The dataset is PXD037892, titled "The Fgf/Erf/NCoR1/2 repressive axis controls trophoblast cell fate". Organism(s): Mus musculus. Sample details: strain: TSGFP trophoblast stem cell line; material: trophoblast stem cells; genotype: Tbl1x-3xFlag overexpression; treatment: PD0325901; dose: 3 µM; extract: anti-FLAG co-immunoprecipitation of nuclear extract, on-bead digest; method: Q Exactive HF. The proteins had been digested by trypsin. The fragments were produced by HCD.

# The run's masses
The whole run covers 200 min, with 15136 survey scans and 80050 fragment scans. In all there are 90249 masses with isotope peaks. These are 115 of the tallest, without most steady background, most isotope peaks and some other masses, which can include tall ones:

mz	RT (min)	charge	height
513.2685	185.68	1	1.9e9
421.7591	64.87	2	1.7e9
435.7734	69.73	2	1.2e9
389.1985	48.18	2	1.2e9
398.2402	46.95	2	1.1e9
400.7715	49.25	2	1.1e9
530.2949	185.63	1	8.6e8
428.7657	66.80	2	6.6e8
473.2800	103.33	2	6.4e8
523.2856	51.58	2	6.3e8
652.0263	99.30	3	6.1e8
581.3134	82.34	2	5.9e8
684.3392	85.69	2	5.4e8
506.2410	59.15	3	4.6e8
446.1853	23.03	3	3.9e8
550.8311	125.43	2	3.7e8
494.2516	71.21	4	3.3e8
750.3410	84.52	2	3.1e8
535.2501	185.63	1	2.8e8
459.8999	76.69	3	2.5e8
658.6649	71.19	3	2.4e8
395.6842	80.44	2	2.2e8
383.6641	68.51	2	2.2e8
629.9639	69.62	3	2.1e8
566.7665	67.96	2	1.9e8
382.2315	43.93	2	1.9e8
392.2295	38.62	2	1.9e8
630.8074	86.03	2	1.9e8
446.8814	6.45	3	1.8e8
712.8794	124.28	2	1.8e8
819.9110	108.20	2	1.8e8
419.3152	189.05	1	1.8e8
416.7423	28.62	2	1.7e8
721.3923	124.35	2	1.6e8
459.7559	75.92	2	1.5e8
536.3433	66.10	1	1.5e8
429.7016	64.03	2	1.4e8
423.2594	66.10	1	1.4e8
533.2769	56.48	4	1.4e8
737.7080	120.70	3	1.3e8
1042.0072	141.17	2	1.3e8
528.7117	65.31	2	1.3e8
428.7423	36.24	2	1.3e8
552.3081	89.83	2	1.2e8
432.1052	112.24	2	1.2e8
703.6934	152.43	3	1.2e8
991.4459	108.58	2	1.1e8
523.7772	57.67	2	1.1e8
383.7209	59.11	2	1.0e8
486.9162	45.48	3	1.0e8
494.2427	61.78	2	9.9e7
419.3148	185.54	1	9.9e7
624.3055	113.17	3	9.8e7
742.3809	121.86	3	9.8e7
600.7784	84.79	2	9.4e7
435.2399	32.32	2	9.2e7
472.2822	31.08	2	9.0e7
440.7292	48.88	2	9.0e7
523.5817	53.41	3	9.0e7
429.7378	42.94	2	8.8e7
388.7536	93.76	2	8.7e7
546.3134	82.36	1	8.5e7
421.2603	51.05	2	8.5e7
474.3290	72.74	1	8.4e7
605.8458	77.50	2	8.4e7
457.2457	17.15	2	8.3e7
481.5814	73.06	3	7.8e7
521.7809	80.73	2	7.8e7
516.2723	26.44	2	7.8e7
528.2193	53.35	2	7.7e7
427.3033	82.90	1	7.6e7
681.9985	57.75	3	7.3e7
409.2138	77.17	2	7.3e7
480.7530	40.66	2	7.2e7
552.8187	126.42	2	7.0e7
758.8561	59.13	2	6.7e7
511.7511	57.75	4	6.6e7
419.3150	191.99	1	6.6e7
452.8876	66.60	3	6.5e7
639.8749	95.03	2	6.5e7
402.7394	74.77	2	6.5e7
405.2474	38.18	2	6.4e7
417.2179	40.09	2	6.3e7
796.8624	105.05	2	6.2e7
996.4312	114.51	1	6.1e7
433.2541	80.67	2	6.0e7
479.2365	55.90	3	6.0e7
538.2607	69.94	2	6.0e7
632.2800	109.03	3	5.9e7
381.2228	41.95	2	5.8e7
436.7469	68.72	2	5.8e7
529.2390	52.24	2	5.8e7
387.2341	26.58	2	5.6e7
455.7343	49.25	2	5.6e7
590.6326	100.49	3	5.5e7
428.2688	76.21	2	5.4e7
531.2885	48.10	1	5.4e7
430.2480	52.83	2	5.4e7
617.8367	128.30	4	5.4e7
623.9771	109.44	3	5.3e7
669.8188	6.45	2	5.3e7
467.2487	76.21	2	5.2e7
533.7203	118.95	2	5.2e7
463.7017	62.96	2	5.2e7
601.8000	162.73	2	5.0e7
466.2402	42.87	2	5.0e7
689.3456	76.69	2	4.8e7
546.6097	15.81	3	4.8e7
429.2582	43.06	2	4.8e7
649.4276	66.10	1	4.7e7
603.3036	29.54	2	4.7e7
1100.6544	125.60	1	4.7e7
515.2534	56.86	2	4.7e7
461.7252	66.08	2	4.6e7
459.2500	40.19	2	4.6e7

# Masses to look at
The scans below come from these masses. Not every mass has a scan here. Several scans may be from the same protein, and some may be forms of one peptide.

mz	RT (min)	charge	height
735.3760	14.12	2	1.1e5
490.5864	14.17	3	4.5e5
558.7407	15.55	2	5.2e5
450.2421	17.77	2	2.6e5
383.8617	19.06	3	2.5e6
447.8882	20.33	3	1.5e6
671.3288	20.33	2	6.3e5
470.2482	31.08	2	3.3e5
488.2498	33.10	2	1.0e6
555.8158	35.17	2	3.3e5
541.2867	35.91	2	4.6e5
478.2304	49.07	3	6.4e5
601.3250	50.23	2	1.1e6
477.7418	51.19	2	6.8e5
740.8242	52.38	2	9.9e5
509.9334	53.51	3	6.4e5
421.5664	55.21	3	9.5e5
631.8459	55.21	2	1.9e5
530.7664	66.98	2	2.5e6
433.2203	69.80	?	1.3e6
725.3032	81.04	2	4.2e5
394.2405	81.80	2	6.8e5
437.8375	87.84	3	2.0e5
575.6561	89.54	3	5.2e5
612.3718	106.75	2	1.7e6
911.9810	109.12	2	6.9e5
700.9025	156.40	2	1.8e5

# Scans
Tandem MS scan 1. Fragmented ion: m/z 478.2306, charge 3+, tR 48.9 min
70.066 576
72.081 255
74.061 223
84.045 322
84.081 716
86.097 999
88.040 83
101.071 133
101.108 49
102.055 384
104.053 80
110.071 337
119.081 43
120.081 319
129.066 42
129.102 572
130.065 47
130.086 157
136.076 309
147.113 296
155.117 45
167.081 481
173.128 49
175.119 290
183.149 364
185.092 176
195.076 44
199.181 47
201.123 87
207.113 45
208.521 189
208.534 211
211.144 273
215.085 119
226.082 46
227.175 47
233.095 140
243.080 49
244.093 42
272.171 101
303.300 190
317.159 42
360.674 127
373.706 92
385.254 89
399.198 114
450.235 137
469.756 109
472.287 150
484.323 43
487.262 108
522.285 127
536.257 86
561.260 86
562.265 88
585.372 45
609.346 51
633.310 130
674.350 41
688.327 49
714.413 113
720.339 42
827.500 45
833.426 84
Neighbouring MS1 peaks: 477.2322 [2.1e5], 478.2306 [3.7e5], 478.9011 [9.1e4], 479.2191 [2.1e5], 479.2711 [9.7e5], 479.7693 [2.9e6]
Likeliest peptide: EMEPLLSPHHDK [0.90]
Source protein: Histone-lysine N-methyltransferase SETD2 (Setd2, E9Q5F9)
What each peak is: 147.113 is y1 | 74.061 is y1^2 | 399.198 is y3 | 536.257 is y4 | 633.310 is y5 | 317.159 is y5^2 | 720.339 is y6 | 360.674 is y6^2 | 833.426 is y7 | 522.285 is y9^2 | 129.102 is y1-H2O | 130.086 is y1-NH3 | 243.080 is b2-H2O | 102.055 is a1 | 233.095 is a2 | 70.066 is Imm-P | 84.045 is Imm-E-H2O | 84.081 is Imm-K-NH3 | 86.097 is Imm-L/I | 88.040 is Imm-D | 101.108 is Imm-K | 104.053 is Imm-M | 110.071 is Imm-H

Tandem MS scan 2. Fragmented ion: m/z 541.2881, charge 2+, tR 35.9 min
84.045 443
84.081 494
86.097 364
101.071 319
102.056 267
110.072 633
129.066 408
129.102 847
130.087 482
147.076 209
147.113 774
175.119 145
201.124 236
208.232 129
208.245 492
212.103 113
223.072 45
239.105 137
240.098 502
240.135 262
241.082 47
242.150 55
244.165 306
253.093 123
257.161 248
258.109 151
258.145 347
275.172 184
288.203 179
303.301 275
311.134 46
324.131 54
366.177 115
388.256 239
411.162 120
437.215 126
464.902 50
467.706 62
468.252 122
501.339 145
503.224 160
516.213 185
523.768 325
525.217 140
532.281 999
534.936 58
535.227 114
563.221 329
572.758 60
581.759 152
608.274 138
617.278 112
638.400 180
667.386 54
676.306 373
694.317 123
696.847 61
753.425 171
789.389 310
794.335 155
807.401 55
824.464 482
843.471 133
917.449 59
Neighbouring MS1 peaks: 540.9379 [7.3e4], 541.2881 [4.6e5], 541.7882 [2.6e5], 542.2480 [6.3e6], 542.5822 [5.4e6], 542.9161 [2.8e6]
Likeliest peptide: EQADHLLQK [0.99]
Source protein: Histone-lysine N-methyltransferase SETD2 (Setd2, E9Q5F9)
What each peak is: 147.113 is y1 | 275.172 is y2 | 388.256 is y3 | 501.339 is y4 | 638.400 is y5 | 753.425 is y6 | 824.464 is y7 | 258.109 is b2 | 694.317 is b6 | 807.401 is b7 | 129.102 is y1-H2O | 130.087 is y1-NH3 | 257.161 is y2-H2O | 258.145 is y2-NH3 | 468.252 is y8-NH3^2 | 240.098 is b2-H2O | 241.082 is b2-NH3 | 311.134 is b3-H2O | 563.221 is b5-H2O | 676.306 is b6-H2O | 789.389 is b7-H2O | 917.449 is b8-H2O | 102.056 is a1 | 532.281 is precursor-H2O^2 | 242.150 is int LQ | 253.093 is int DH | 324.131 is int ADH | 366.177 is int DHL | 437.215 is int ADHL | 84.045 is Imm-E-H2O | 84.081 is Imm-K-NH3 | 86.097 is Imm-L/I | 101.071 is Imm-Q | 110.072 is Imm-H

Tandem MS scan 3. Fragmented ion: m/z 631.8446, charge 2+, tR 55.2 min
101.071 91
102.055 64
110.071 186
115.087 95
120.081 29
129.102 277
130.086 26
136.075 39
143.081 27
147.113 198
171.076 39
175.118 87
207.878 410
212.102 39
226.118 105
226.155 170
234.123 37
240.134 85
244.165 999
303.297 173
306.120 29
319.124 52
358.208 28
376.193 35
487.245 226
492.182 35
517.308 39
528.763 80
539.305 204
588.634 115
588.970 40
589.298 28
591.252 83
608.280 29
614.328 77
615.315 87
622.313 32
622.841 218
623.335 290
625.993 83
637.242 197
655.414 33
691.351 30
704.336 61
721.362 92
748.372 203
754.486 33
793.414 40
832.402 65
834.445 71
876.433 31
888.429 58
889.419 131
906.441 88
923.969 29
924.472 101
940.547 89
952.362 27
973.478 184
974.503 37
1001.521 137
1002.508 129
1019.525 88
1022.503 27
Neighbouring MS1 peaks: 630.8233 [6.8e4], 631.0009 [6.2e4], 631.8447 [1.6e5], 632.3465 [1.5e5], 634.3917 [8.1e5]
Likeliest peptide: QGHGEVLQGIPK [0.99]
Source protein: Transcription termination factor 2 (Ttf2, Q5NC05)
What each peak is: 147.113 is y1 | 244.165 is y2 | 655.414 is y6 | 754.486 is y7 | 940.547 is y9 | 539.305 is y10^2 | 608.280 is b6 | 721.362 is b7 | 906.441 is b9 | 1019.525 is b10 | 129.102 is y1-H2O | 130.086 is y1-NH3 | 226.155 is y2-H2O | 306.120 is b3-NH3 | 492.182 is b5-NH3 | 591.252 is b6-NH3 | 704.336 is b7-NH3 | 888.429 is b9-H2O | 889.419 is b9-NH3 | 1001.521 is b10-H2O | 1002.508 is b10-NH3 | 101.071 is a1 | 622.841 is precursor-H2O^2 | 623.335 is precursor-NH3^2 | 102.055 is Imm-E | 110.071 is Imm-H

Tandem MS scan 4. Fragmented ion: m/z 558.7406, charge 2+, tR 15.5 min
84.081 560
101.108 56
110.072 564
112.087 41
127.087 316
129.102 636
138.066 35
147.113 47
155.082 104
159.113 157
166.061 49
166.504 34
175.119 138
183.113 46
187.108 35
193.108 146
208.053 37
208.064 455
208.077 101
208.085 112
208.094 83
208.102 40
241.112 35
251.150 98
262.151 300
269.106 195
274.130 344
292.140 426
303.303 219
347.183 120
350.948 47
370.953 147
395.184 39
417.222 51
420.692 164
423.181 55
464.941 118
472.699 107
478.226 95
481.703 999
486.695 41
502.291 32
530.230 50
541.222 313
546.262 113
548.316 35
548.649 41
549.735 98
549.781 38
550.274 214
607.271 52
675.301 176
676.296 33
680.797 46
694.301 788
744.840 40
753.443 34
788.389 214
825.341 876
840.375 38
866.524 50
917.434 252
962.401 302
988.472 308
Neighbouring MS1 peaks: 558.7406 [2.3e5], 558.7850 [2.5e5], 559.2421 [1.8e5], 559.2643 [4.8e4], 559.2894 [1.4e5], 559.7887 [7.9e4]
Likeliest peptide: GPHMSESESR [0.99]
Source protein: Transcription termination factor 2 (Ttf2, Q5NC05)
What each peak is: 175.119 is y1 | 262.151 is y2 | 478.226 is y4 | 607.271 is y5 | 694.301 is y6 | 825.341 is y7 | 962.401 is y8 | 481.703 is y8^2 | 530.230 is y9^2 | 155.082 is b2 | 292.140 is b3 | 423.181 is b4 | 676.296 is y6-H2O | 472.699 is y8-H2O^2 | 274.130 is b3-H2O | 127.087 is a2 | 395.184 is a4 | 549.735 is precursor-H2O^2 | 241.112 is int HM-CO | 269.106 is int HM | 110.072 is Imm-H | 112.087 is Imm-R-NH3
Likely also present: KAELEENQR (2+, m/z 558.79): 417.222 is y3 | 546.262 is y4 | 675.301 is y5 | 788.389 is y6 | 917.434 is y7 | 988.472 is y8

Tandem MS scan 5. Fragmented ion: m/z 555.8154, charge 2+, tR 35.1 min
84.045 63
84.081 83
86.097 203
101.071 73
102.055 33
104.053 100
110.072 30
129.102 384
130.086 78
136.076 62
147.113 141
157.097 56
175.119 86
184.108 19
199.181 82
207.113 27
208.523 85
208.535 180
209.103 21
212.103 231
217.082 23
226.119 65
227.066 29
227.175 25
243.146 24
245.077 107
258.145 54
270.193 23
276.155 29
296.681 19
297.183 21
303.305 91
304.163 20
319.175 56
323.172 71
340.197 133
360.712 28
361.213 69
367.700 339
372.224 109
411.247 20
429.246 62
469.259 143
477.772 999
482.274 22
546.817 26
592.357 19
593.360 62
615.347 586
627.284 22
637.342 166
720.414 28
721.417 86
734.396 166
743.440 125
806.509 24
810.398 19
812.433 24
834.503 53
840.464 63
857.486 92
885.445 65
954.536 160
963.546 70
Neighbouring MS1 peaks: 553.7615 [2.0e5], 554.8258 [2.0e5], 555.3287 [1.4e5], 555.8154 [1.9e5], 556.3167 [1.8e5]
Likeliest peptide: GVPNKPETLR [0.99]
Source protein: Transcription termination factor 2 (Ttf2, Q5NC05)
What each peak is: 175.119 is y1 | 615.347 is y5 | 743.440 is y6 | 372.224 is y6^2 | 857.486 is y7 | 429.246 is y7^2 | 954.536 is y8 | 477.772 is y8^2 | 157.097 is b2 | 270.193 is y2-H2O | 840.464 is y7-NH3 | 469.259 is y8-NH3^2 | 129.102 is a2 | 546.817 is precursor-H2O^2 | 184.108 is int PN-CO | 212.103 is int PN | 243.146 is int NK | 340.197 is int PNK | 84.045 is Imm-E-H2O | 84.081 is Imm-K-NH3 | 86.097 is Imm-L/I | 102.055 is Imm-E

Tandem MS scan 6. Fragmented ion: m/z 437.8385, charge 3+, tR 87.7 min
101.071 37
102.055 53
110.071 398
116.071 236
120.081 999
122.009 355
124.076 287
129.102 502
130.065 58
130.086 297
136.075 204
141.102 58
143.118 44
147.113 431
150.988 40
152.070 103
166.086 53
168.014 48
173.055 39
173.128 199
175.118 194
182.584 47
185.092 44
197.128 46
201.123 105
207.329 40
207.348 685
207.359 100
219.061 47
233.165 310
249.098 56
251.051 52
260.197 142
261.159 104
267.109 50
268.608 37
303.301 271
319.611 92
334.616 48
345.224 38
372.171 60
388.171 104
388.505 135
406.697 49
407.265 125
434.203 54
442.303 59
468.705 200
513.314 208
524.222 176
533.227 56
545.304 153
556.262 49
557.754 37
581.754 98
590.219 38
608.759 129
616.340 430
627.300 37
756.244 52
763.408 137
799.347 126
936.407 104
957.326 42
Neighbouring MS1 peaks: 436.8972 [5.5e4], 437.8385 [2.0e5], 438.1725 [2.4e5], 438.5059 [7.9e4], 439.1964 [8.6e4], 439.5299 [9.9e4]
Likeliest peptide: C(+45.99)PEHGDAC(+45.99)FLK [0.99]
Source protein: Transcription termination factor 2 (Ttf2, Q5NC05)
What each peak is: 147.113 is y1 | 260.197 is y2 | 407.265 is y3 | 556.262 is y4 | 627.300 is y5 | 799.347 is y7 | 936.407 is y8 | 468.705 is y8^2 | 533.227 is y9^2 | 581.754 is y10^2 | 388.171 is y10^3 | 756.244 is b7 | 129.102 is y1-H2O | 130.086 is y1-NH3 | 524.222 is y9-H2O^2 | 122.009 is a1 | 219.061 is a2 | 102.055 is Imm-E | 110.071 is Imm-H | 120.081 is Imm-F | 388.505 is y10^3 isotope

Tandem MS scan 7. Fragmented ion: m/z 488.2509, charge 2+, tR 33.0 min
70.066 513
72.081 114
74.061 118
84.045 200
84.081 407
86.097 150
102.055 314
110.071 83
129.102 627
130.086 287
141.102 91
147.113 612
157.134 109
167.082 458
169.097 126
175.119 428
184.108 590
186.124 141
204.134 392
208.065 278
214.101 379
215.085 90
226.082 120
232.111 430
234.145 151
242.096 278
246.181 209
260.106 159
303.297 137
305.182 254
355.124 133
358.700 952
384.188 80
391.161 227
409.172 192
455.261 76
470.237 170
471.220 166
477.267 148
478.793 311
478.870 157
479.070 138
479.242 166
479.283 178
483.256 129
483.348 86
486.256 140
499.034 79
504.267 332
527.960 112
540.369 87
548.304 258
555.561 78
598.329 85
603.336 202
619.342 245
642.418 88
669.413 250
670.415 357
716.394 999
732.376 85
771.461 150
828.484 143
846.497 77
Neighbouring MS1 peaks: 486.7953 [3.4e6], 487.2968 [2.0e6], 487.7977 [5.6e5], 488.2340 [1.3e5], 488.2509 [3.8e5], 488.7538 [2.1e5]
Likeliest peptide: QMPAASGVSK [0.99]
Source protein: Transcription termination factor 2 (Ttf2, Q5NC05)
What each peak is: 147.113 is y1 | 234.145 is y2 | 477.267 is y5 | 548.304 is y6 | 619.342 is y7 | 716.394 is y8 | 358.700 is y8^2 | 260.106 is b2 | 129.102 is y1-H2O | 130.086 is y1-NH3 | 242.096 is b2-H2O | 232.111 is a2 | 479.242 is precursor-H2O^2 | 384.188 is int PAASG | 483.256 is int PAASGV | 70.066 is Imm-P | 72.081 is Imm-V | 84.045 is Imm-Q-NH3 | 84.081 is Imm-K-NH3

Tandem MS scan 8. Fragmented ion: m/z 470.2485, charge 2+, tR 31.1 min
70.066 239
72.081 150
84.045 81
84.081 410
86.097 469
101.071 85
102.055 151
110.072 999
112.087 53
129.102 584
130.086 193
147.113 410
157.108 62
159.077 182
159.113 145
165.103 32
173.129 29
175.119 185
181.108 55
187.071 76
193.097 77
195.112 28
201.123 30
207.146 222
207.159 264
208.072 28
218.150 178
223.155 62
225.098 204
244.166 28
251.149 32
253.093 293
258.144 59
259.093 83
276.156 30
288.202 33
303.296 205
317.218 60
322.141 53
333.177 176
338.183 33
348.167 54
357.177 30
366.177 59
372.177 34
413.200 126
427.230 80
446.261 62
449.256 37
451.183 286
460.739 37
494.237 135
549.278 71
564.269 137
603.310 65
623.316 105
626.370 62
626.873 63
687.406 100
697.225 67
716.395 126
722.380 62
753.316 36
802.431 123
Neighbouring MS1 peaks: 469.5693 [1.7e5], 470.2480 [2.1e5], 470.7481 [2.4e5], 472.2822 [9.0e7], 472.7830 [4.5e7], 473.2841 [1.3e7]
Likeliest peptide: HNIEVAEK [0.95]
Source protein: Coiled-coil domain containing 191 (Ccdc191, J3QQ27)
What each peak is: 147.113 is y1 | 276.156 is y2 | 446.261 is y4 | 802.431 is y7 | 494.237 is b4 | 129.102 is y1-H2O | 130.086 is y1-NH3 | 258.144 is y2-H2O | 348.167 is b3-NH3 | 357.177 is int NIE | 72.081 is Imm-V | 84.045 is Imm-E-H2O | 84.081 is Imm-K-NH3 | 86.097 is Imm-L/I | 102.055 is Imm-E | 110.072 is Imm-H

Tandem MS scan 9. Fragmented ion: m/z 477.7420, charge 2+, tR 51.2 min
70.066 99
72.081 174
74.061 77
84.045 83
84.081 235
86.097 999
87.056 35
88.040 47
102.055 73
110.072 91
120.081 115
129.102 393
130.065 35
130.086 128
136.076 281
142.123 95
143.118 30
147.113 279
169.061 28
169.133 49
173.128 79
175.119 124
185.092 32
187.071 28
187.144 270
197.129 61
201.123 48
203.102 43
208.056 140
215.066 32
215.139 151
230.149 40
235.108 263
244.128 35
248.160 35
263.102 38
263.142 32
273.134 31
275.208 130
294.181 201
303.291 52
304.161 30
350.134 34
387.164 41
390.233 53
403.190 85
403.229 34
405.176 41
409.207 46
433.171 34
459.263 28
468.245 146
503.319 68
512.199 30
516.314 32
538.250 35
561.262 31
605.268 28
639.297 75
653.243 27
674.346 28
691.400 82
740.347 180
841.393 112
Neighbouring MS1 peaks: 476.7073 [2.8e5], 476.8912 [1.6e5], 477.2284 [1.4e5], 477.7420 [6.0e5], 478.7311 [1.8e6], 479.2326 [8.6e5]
Likeliest peptide: ITTTEDFK [0.99]
Source protein: Histone-lysine N-methyltransferase SETD2 (Setd2, E9Q5F9)
What each peak is: 147.113 is y1 | 294.181 is y2 | 409.207 is y3 | 538.250 is y4 | 639.297 is y5 | 740.347 is y6 | 841.393 is y7 | 215.139 is b2 | 129.102 is y1-H2O | 130.086 is y1-NH3 | 197.129 is b2-H2O | 187.144 is a2 | 185.092 is int TT-H2O | 203.102 is int TT | 235.108 is int DF-CO | 263.102 is int DF | 74.061 is Imm-T | 84.045 is Imm-E-H2O | 84.081 is Imm-K-NH3 | 86.097 is Imm-L/I | 88.040 is Imm-D | 102.055 is Imm-E | 120.081 is Imm-F

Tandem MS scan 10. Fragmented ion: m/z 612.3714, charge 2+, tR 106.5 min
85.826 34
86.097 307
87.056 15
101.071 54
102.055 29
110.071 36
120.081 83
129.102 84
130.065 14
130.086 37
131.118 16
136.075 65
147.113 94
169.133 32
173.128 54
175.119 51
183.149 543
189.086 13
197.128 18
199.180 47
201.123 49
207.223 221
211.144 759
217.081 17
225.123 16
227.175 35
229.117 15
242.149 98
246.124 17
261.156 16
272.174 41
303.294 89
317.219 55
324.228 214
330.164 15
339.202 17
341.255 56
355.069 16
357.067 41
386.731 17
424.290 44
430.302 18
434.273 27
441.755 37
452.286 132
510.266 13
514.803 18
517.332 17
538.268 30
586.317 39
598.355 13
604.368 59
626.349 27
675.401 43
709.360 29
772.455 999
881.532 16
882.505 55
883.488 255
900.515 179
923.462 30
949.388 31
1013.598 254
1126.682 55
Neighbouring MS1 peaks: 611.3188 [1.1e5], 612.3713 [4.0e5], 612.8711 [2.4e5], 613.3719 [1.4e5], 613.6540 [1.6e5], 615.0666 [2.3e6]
Likeliest peptide: PLIQPASSLGLK [0.99]
Source protein: Transcription termination factor 2 (Ttf2, Q5NC05)
What each peak is: 147.113 is y1 | 317.219 is y3 | 430.302 is y4 | 517.332 is y5 | 604.368 is y6 | 675.401 is y7 | 772.455 is y8 | 386.731 is y8^2 | 900.515 is y9 | 1013.598 is y10 | 1126.682 is y11 | 211.144 is b2 | 324.228 is b3 | 452.286 is b4 | 129.102 is y1-H2O | 130.086 is y1-NH3 | 882.505 is y9-H2O | 883.488 is y9-NH3 | 441.755 is y9-H2O^2 | 434.273 is b4-H2O | 183.149 is a2 | 424.290 is a4 | 173.128 is int SL-CO | 199.180 is int LI-CO | 201.123 is int SL | 227.175 is int LI | 242.149 is int IQ | 339.202 is int IQP | 86.097 is Imm-L/I | 101.071 is Imm-Q

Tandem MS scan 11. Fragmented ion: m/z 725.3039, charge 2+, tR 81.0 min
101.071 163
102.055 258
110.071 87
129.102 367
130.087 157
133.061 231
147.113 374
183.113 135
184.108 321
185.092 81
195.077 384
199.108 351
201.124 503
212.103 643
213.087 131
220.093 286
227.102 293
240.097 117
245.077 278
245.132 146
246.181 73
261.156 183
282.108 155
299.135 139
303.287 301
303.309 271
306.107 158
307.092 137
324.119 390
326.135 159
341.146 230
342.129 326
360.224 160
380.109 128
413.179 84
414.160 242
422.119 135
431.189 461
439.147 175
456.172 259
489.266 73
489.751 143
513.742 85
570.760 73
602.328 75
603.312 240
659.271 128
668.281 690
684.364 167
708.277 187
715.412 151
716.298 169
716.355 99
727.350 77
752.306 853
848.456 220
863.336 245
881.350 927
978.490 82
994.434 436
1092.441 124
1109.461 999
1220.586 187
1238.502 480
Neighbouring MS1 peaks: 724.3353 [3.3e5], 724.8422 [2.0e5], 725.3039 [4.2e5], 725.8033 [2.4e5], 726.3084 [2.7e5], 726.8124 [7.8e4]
Likeliest peptide: NPEDLEC(+45.99)NENVK [0.99]
Source protein: Histone-lysine N-methyltransferase SETD2 (Setd2, E9Q5F9)
What each peak is: 147.113 is y1 | 246.181 is y2 | 360.224 is y3 | 489.266 is y4 | 603.312 is y5 | 752.306 is y6 | 881.350 is y7 | 994.434 is y8 | 1109.461 is y9 | 1238.502 is y10 | 668.281 is y11^2 | 212.103 is b2 | 341.146 is b3 | 456.172 is b4 | 129.102 is y1-H2O | 130.087 is y1-NH3 | 863.336 is y7-H2O | 1092.441 is y9-NH3 | 659.271 is y11-H2O^2 | 195.077 is b2-NH3 | 324.119 is b3-NH3 | 439.147 is b4-NH3 | 184.108 is a2 | 716.298 is precursor-H2O^2 | 199.108 is int PE-CO | 227.102 is int PE | 245.077 is int ED | 342.129 is int PED | 102.055 is Imm-E

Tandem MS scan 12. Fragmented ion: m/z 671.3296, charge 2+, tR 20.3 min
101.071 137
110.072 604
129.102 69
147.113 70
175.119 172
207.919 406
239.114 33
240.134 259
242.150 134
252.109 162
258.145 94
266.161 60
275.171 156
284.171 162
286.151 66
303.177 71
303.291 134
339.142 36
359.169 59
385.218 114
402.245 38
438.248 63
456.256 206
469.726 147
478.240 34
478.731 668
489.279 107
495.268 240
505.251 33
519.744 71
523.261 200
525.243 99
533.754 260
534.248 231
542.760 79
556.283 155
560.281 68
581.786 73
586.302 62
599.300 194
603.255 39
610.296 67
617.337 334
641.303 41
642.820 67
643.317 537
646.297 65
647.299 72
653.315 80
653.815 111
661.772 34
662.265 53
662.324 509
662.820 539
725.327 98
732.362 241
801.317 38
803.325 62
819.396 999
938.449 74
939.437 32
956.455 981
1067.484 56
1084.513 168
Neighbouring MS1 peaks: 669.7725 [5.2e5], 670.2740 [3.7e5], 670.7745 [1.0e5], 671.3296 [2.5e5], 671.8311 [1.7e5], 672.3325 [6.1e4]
Likeliest peptide: GSLQHSDQSVQR [0.99]
Source protein: Transcription termination factor 2 (Ttf2, Q5NC05)
What each peak is: 175.119 is y1 | 303.177 is y2 | 402.245 is y3 | 489.279 is y4 | 617.337 is y5 | 732.362 is y6 | 819.396 is y7 | 956.455 is y8 | 478.731 is y8^2 | 1084.513 is y9 | 542.760 is y9^2 | 599.300 is y10^2 | 642.820 is y11^2 | 258.145 is b3 | 523.261 is b5 | 610.296 is b6 | 725.327 is b7 | 286.151 is y2-NH3 | 385.218 is y3-NH3 | 938.449 is y8-H2O | 469.726 is y8-H2O^2 | 1067.484 is y9-NH3 | 533.754 is y9-H2O^2 | 534.248 is y9-NH3^2 | 240.134 is b3-H2O | 505.251 is b5-H2O | 495.268 is a5 | 662.324 is precursor-H2O^2 | 662.820 is precursor-NH3^2 | 242.150 is int LQ | 101.071 is Imm-Q | 110.072 is Imm-H

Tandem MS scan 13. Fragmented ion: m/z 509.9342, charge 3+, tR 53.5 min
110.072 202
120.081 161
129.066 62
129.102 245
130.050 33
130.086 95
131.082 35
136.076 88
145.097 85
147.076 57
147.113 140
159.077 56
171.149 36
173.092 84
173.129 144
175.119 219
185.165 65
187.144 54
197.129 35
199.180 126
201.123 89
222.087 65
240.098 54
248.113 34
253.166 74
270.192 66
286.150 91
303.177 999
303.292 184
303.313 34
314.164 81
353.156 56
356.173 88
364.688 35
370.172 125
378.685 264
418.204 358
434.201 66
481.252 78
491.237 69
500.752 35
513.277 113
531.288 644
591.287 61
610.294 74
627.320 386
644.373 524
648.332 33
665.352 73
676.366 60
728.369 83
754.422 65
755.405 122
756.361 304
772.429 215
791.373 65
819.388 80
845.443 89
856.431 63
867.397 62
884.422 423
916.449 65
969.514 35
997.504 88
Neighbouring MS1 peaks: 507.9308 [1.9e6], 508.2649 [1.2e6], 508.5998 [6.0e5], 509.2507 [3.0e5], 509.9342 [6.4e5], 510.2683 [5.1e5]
Likeliest peptide: LRENNEQLLDQR [0.99]
Source protein: Transcription termination factor 2 (Ttf2, Q5NC05)
What each peak is: 175.119 is y1 | 303.177 is y2 | 418.204 is y3 | 531.288 is y4 | 644.373 is y5 | 772.429 is y6 | 270.192 is b2 | 513.277 is b4 | 627.320 is b5 | 314.164 is b5^2 | 756.361 is b6 | 378.685 is b6^2 | 884.422 is b7 | 997.504 is b8 | 286.150 is y2-NH3 | 754.422 is y6-H2O | 755.405 is y6-NH3 | 253.166 is b2-NH3 | 610.294 is b5-NH3 | 370.172 is b6-NH3^2 | 867.397 is b7-NH3 | 434.201 is b7-NH3^2 | 728.369 is a6 | 856.431 is a7 | 969.514 is a8

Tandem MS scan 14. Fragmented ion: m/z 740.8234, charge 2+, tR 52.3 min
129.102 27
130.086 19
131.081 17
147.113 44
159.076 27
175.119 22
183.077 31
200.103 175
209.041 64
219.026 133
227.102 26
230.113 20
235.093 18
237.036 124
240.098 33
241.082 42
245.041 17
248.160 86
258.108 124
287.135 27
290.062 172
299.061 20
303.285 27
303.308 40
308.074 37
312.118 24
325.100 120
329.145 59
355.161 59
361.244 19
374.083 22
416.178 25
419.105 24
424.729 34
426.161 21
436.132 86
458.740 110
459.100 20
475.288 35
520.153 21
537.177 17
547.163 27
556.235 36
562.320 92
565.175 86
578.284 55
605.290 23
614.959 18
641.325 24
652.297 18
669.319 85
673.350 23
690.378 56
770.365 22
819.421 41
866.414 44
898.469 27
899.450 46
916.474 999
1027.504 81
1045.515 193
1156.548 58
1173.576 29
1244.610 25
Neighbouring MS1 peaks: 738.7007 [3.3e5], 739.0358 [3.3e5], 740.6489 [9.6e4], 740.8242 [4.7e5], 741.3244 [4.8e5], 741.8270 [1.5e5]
Likeliest peptide: C(+45.99)SAQEPEQSNITK [0.99]
Source protein: Transcription termination factor 2 (Ttf2, Q5NC05)
What each peak is: 147.113 is y1 | 248.160 is y2 | 361.244 is y3 | 475.288 is y4 | 562.320 is y5 | 690.378 is y6 | 819.421 is y7 | 916.474 is y8 | 458.740 is y8^2 | 1045.515 is y9 | 1173.576 is y10 | 1244.610 is y11 | 237.036 is b2 | 308.074 is b3 | 436.132 is b4 | 565.175 is b5 | 129.102 is y1-H2O | 130.086 is y1-NH3 | 673.350 is y6-NH3 | 898.469 is y8-H2O | 899.450 is y8-NH3 | 1027.504 is y9-H2O | 1156.548 is y10-NH3 | 578.284 is y10-H2O^2 | 219.026 is b2-H2O | 290.062 is b3-H2O | 419.105 is b4-NH3 | 547.163 is b5-H2O | 209.041 is a2 | 537.177 is a5 | 131.081 is int SA-CO | 159.076 is int SA | 200.103 is int AQ | 227.102 is int EP | 230.113 is int QE-CO | 240.098 is int QE-H2O | 258.108 is int QE | 287.135 is int SAQ | 329.145 is int AQE | 355.161 is int QEP | 416.178 is int SAQE | 556.235 is int PEQSN | 669.319 is int PEQSNI

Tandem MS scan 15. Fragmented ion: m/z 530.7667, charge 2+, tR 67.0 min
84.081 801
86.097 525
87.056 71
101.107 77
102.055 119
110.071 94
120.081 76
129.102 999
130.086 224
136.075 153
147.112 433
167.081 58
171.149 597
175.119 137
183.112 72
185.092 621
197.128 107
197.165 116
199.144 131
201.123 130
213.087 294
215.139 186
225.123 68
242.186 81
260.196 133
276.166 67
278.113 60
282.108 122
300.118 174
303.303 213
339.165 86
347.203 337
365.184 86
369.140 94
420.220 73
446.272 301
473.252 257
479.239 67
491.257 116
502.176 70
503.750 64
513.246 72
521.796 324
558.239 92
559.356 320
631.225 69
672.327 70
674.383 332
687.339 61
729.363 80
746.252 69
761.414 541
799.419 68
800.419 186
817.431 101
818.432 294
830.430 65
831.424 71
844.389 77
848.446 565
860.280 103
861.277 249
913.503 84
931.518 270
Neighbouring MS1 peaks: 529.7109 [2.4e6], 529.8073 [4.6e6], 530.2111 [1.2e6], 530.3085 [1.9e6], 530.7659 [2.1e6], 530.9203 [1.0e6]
Likeliest peptide: DPSSDLVATR [0.99]
Source protein: Transcription termination factor 2 (Ttf2, Q5NC05)
What each peak is: 175.119 is y1 | 276.166 is y2 | 347.203 is y3 | 446.272 is y4 | 559.356 is y5 | 674.383 is y6 | 761.414 is y7 | 848.446 is y8 | 473.252 is y9^2 | 213.087 is b2 | 300.118 is b3 | 502.176 is b5 | 830.430 is y8-H2O | 831.424 is y8-NH3 | 282.108 is b3-H2O | 369.140 is b4-H2O | 185.092 is a2 | 86.097 is Imm-L/I
Likely also present: ELNYNLDTHASTGR (3+, m/z 530.92): 420.220 is y4 | 491.257 is y5 | 729.363 is y7 | 844.389 is y8

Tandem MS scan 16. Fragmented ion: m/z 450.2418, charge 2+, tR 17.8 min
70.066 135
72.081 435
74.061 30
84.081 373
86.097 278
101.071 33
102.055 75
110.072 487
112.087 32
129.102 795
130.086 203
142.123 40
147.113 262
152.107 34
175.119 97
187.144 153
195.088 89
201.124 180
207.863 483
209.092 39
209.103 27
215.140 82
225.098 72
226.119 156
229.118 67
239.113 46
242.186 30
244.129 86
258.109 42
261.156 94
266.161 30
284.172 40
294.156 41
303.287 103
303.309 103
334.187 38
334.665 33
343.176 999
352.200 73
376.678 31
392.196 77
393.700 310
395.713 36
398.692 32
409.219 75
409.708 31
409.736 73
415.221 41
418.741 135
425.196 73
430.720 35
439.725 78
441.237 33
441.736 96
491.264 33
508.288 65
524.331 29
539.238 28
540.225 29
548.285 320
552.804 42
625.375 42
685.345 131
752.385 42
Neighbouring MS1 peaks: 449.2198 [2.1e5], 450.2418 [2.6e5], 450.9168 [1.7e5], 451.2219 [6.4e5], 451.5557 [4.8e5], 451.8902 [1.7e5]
Likeliest peptide: LTHGVMNK [0.99]
Source protein: Histone-lysine N-methyltransferase SETD2 (Setd2, E9Q5F9)
What each peak is: 147.113 is y1 | 261.156 is y2 | 392.196 is y3 | 491.264 is y4 | 548.285 is y5 | 685.345 is y6 | 343.176 is y6^2 | 393.700 is y7^2 | 215.140 is b2 | 352.200 is b3 | 409.219 is b4 | 508.288 is b5 | 129.102 is y1-H2O | 130.086 is y1-NH3 | 244.129 is y2-NH3 | 334.665 is y6-NH3^2 | 334.187 is b3-H2O | 187.144 is a2 | 441.237 is precursor-H2O^2 | 195.088 is int HG | 239.113 is int TH | 294.156 is int HGV | 425.196 is int HGVM | 72.081 is Imm-V | 74.061 is Imm-T | 84.081 is Imm-K-NH3 | 86.097 is Imm-L/I | 110.072 is Imm-H

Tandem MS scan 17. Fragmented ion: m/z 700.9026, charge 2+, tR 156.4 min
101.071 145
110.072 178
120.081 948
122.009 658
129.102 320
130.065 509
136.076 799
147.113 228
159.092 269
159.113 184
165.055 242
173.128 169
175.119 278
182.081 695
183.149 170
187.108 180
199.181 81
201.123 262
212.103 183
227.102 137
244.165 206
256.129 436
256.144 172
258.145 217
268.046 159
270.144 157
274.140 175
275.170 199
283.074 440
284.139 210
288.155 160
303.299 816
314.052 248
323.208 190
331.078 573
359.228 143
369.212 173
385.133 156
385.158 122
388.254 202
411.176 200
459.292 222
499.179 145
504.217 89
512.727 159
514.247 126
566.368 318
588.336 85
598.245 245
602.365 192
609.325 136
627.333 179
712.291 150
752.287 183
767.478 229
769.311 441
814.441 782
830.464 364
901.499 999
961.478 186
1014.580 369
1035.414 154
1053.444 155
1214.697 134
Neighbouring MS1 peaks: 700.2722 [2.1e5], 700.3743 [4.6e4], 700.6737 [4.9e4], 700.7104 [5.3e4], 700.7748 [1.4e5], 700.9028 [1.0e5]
Likeliest peptide: VSSLLAELEAIQK [0.99]
Source protein: Transcription termination factor 2 (Ttf2, Q5NC05)
What each peak is: 147.113 is y1 | 275.170 is y2 | 388.254 is y3 | 459.292 is y4 | 588.336 is y5 | 830.464 is y7 | 901.499 is y8 | 1014.580 is y9 | 1214.697 is y11 | 187.108 is b2 | 274.140 is b3 | 129.102 is y1-H2O | 258.145 is y2-NH3 | 256.129 is b3-H2O | 369.212 is b4-H2O | 159.113 is a2 | 270.144 is int SSL-H2O | 288.155 is int SSL | 101.071 is Imm-Q

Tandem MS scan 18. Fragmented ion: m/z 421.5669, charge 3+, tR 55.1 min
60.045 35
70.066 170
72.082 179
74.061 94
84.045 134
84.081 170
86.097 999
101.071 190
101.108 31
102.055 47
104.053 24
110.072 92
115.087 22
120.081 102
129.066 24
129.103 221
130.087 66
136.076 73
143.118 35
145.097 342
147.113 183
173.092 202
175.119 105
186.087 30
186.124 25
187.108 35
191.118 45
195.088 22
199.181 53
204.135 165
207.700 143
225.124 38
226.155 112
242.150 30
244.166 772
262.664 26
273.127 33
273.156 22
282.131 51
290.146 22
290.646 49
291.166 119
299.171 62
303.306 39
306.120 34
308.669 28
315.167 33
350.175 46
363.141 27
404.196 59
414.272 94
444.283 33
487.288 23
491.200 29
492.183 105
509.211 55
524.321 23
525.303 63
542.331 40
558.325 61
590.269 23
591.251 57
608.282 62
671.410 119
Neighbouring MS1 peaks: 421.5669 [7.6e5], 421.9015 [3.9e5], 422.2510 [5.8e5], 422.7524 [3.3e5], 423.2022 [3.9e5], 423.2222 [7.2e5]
The same neutral mass as scan 3, at another charge and at about the same time. Recurring here: that scan's b6, y1 and y2.
Likeliest peptide: QGHGEVLQGIPK [0.99]
Source protein: Transcription termination factor 2 (Ttf2, Q5NC05)
What each peak is: 147.113 is y1 | 74.061 is y1^2 | 244.166 is y2 | 414.272 is y4 | 542.331 is y5 | 186.087 is b2 | 509.211 is b5 | 608.282 is b6 | 129.103 is y1-H2O | 130.087 is y1-NH3 | 226.155 is y2-H2O | 525.303 is y5-NH3 | 306.120 is b3-NH3 | 363.141 is b4-NH3 | 491.200 is b5-H2O | 492.183 is b5-NH3 | 590.269 is b6-H2O | 591.251 is b6-NH3 | 101.071 is a1 | 195.088 is int GH | 242.150 is int LQ | 299.171 is int LQG | 70.066 is Imm-P | 72.082 is Imm-V | 84.045 is Imm-E-H2O | 84.081 is Imm-K-NH3 | 86.097 is Imm-L/I | 101.108 is Imm-K | 102.055 is Imm-E | 110.072 is Imm-H

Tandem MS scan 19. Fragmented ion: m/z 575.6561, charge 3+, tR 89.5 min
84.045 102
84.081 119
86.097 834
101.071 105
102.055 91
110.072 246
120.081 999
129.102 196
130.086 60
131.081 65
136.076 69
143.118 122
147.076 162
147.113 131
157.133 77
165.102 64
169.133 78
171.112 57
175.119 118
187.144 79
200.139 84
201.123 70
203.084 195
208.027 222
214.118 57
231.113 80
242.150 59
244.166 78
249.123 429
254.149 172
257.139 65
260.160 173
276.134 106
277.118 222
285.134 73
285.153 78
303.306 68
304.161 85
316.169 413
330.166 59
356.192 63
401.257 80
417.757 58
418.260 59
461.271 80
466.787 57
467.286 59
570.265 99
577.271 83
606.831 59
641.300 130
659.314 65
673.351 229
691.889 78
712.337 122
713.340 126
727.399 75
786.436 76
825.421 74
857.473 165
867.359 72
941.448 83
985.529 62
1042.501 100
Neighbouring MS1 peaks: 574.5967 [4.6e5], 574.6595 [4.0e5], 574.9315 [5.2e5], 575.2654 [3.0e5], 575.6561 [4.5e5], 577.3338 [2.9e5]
Likeliest peptide: GTLAAVNIQALPDKGEK [0.99]
Source protein: Transcription termination factor 2 (Ttf2, Q5NC05)
What each peak is: 147.113 is y1 | 461.271 is y4 | 673.351 is y6 | 786.436 is y7 | 857.473 is y8 | 985.529 is y9 | 606.831 is y11^2 | 691.889 is y13^2 | 727.399 is y14^2 | 129.102 is y1-H2O | 130.086 is y1-NH3 | 254.149 is b3-H2O | 131.081 is a2 | 244.166 is a3 | 242.150 is int AAV | 285.153 is int AVN | 356.192 is int NIQ | 84.045 is Imm-E-H2O | 84.081 is Imm-K-NH3 | 86.097 is Imm-L/I | 101.071 is Imm-Q | 102.055 is Imm-E
Likely also present: FEEFQTDLAAHEER (3+, m/z 574.60): 175.119 is y1 | 277.118 is b2 | 304.161 is y2 | 570.265 is y4 | 641.300 is y5 | 712.337 is y6 | 825.421 is y7

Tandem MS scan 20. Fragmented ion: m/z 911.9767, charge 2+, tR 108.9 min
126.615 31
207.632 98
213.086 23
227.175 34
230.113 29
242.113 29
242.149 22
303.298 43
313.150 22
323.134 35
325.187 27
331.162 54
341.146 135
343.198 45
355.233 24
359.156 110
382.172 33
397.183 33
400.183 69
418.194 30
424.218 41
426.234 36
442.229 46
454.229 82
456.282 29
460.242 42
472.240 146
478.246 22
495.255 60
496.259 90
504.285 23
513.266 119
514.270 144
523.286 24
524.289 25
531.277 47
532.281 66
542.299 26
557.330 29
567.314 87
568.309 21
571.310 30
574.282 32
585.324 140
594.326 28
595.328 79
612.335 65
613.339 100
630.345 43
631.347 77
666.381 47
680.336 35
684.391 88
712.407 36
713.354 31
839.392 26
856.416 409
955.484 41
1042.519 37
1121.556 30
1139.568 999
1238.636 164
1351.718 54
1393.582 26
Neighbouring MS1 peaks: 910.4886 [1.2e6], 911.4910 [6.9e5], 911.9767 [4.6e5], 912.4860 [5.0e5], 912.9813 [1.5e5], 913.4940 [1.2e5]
Likeliest peptide: ETQLLVPSVPGQNPESK [0.99]
Source protein: Transcription termination factor 2 (Ttf2, Q5NC05)
What each peak is: 460.242 is y4 | 574.282 is y5 | 856.416 is y8 | 955.484 is y9 | 478.246 is y9^2 | 1042.519 is y10 | 1139.568 is y11 | 1238.636 is y12 | 1351.718 is y13 | 359.156 is b3 | 472.240 is b4 | 585.324 is b5 | 684.391 is b6 | 442.229 is y4-H2O | 839.392 is y8-NH3 | 1121.556 is y11-H2O | 213.086 is b2-H2O | 341.146 is b3-H2O | 454.229 is b4-H2O | 567.314 is b5-H2O | 666.381 is b6-H2O | 331.162 is a3 | 557.330 is a5 | 227.175 is int LL | 230.113 is int TQ | 242.149 is int QL | 325.187 is int TQL-H2O | 343.198 is int TQL | 355.233 is int QLL | 397.183 is int PGQN | 456.282 is int TQLL

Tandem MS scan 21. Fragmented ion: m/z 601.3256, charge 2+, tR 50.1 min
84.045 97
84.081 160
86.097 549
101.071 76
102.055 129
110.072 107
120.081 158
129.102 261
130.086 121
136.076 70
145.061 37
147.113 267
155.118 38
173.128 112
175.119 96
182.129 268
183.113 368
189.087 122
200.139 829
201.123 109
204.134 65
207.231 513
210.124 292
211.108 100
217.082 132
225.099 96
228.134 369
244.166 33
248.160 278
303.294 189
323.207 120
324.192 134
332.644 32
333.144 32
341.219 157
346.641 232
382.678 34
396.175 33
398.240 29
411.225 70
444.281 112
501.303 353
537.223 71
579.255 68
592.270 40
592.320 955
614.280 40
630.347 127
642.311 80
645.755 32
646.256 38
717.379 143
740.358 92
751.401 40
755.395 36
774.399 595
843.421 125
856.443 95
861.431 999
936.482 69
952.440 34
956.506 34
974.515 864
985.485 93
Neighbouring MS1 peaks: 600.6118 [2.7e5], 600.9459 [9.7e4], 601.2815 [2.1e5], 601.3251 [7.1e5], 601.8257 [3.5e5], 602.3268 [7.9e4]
Likeliest peptide: QVLSGSEGPVTK [0.99]
Source protein: Transcription termination factor 2 (Ttf2, Q5NC05)
What each peak is: 147.113 is y1 | 248.160 is y2 | 444.281 is y4 | 501.303 is y5 | 630.347 is y6 | 717.379 is y7 | 774.399 is y8 | 861.431 is y9 | 974.515 is y10 | 228.134 is b2 | 341.219 is b3 | 129.102 is y1-H2O | 130.086 is y1-NH3 | 843.421 is y9-H2O | 956.506 is y10-H2O | 210.124 is b2-H2O | 211.108 is b2-NH3 | 323.207 is b3-H2O | 324.192 is b3-NH3 | 411.225 is b4-NH3 | 740.358 is b8-H2O | 936.482 is b10-H2O | 101.071 is a1 | 200.139 is a2 | 592.320 is precursor-H2O^2 | 145.061 is int SG | 173.128 is int LS-CO | 183.113 is int LS-H2O | 189.087 is int SE-CO | 201.123 is int LS | 217.082 is int SE | 84.045 is Imm-E-H2O | 84.081 is Imm-K-NH3 | 86.097 is Imm-L/I | 102.055 is Imm-E

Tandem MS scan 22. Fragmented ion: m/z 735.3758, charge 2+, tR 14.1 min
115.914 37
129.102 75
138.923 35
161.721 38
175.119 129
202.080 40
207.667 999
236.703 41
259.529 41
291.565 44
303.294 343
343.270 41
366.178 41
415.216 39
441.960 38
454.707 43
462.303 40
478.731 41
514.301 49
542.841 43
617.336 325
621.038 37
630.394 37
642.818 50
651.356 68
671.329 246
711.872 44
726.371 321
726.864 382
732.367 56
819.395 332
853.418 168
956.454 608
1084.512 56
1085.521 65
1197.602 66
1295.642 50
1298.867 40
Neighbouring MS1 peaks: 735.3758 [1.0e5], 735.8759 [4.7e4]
Relative to scan 12, this peptide measures about 128.09 Da heavier. Shared peaks include scan 12's y1, y5, y6, y7, y8, y8^2, y9 and y11^2. Shifted by that mass: scan 12's b5 to 651.356 (b6 here), b7 to 853.418 (b8 here).
Likeliest peptide: KGSLQHSDQSVQR [0.99]
Source protein: Transcription termination factor 2 (Ttf2, Q5NC05)
What each peak is: 175.119 is y1 | 617.336 is y5 | 732.367 is y6 | 819.395 is y7 | 956.454 is y8 | 478.731 is y8^2 | 1084.512 is y9 | 1197.602 is y10 | 642.818 is y11^2 | 671.329 is y12^2 | 514.301 is b5 | 651.356 is b6 | 853.418 is b8 | 1295.642 is b12 | 726.371 is precursor-H2O^2 | 726.864 is precursor-NH3^2 | 1085.521 is y9 isotope

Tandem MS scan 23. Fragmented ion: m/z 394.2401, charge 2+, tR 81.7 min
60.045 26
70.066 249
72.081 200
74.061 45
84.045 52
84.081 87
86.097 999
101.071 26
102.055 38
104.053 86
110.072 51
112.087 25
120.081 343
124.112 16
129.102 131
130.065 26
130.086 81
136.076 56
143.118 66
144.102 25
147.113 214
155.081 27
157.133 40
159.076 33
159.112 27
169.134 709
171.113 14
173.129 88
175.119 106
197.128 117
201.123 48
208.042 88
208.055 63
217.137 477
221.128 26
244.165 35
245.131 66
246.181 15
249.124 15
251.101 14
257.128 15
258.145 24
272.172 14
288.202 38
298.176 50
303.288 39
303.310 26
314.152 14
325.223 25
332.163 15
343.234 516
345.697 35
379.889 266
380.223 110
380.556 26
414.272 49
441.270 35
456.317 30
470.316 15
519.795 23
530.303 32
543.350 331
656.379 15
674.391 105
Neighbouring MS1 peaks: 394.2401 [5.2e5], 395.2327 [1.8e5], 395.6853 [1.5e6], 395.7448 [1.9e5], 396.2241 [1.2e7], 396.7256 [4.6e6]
Likeliest peptide: LMSLPVK [0.99]
Source protein: Histone-lysine N-methyltransferase SETD2 (Setd2, E9Q5F9)
What each peak is: 147.113 is y1 | 246.181 is y2 | 343.234 is y3 | 456.317 is y4 | 543.350 is y5 | 674.391 is y6 | 245.131 is b2 | 332.163 is b3 | 129.102 is y1-H2O | 130.086 is y1-NH3 | 325.223 is y3-H2O | 656.379 is y6-H2O | 314.152 is b3-H2O | 217.137 is a2 | 169.134 is int PV-CO | 173.129 is int SL-CO | 197.128 is int PV | 201.123 is int SL | 298.176 is int SLP | 60.045 is Imm-S | 70.066 is Imm-P | 72.081 is Imm-V | 84.081 is Imm-K-NH3 | 86.097 is Imm-L/I | 104.053 is Imm-M

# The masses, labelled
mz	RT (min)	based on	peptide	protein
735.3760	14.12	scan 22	KGSLQHSDQSVQR	Ttf2
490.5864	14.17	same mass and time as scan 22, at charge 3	KGSLQHSDQSVQR	Ttf2
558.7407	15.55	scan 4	GPHMSESESR	Ttf2
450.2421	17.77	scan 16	LTHGVMNK	Setd2
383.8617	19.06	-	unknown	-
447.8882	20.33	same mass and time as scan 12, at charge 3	GSLQHSDQSVQR	Ttf2
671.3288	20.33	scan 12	GSLQHSDQSVQR	Ttf2
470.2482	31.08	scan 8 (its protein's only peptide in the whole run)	HNIEVAEK	Ccdc191 (rests on one peptide)
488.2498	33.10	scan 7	QMPAASGVSK	Ttf2
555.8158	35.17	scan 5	GVPNKPETLR	Ttf2
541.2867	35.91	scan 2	EQADHLLQK	Setd2
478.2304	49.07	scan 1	EMEPLLSPHHDK	Setd2
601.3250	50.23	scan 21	QVLSGSEGPVTK	Ttf2
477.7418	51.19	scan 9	ITTTEDFK	Setd2
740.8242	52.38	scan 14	C(+45.99)SAQEPEQSNITK	Ttf2
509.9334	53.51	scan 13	LRENNEQLLDQR	Ttf2
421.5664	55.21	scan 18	QGHGEVLQGIPK	Ttf2
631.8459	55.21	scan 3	QGHGEVLQGIPK	Ttf2
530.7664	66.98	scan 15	DPSSDLVATR	Ttf2
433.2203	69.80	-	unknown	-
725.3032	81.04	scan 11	NPEDLEC(+45.99)NENVK	Setd2
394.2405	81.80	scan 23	LMSLPVK	Setd2
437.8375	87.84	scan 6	C(+45.99)PEHGDAC(+45.99)FLK	Ttf2
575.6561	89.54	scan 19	GTLAAVNIQALPDKGEK	Ttf2
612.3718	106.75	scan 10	PLIQPASSLGLK	Ttf2
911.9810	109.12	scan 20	ETQLLVPSVPGQNPESK	Ttf2
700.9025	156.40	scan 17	VSSLLAELEAIQK	Ttf2

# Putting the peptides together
- Scans 1, 2, 9, 11, 16 and 23: 6 peptides of Histone-lysine N-methyltransferase SETD2 (Setd2, E9Q5F9). These scans cover residues 274-282, 747-765, 2472-2479, 2485-2492 and 2499-2510 of its 2537 residues.
- Scans 3, 4, 5, 6, 7, 10, 12, 13, 14, 15, 17, 18, 19, 20, 21 and 22: 15 peptides of Transcription termination factor 2 (Ttf2, Q5NC05). These scans cover residues 6-16, 155-166, 180-189, 217-248, 251-267, 357-379, 402-418, 445-457, 474-485, 969-981 and 1115-1126 of its 1138 residues.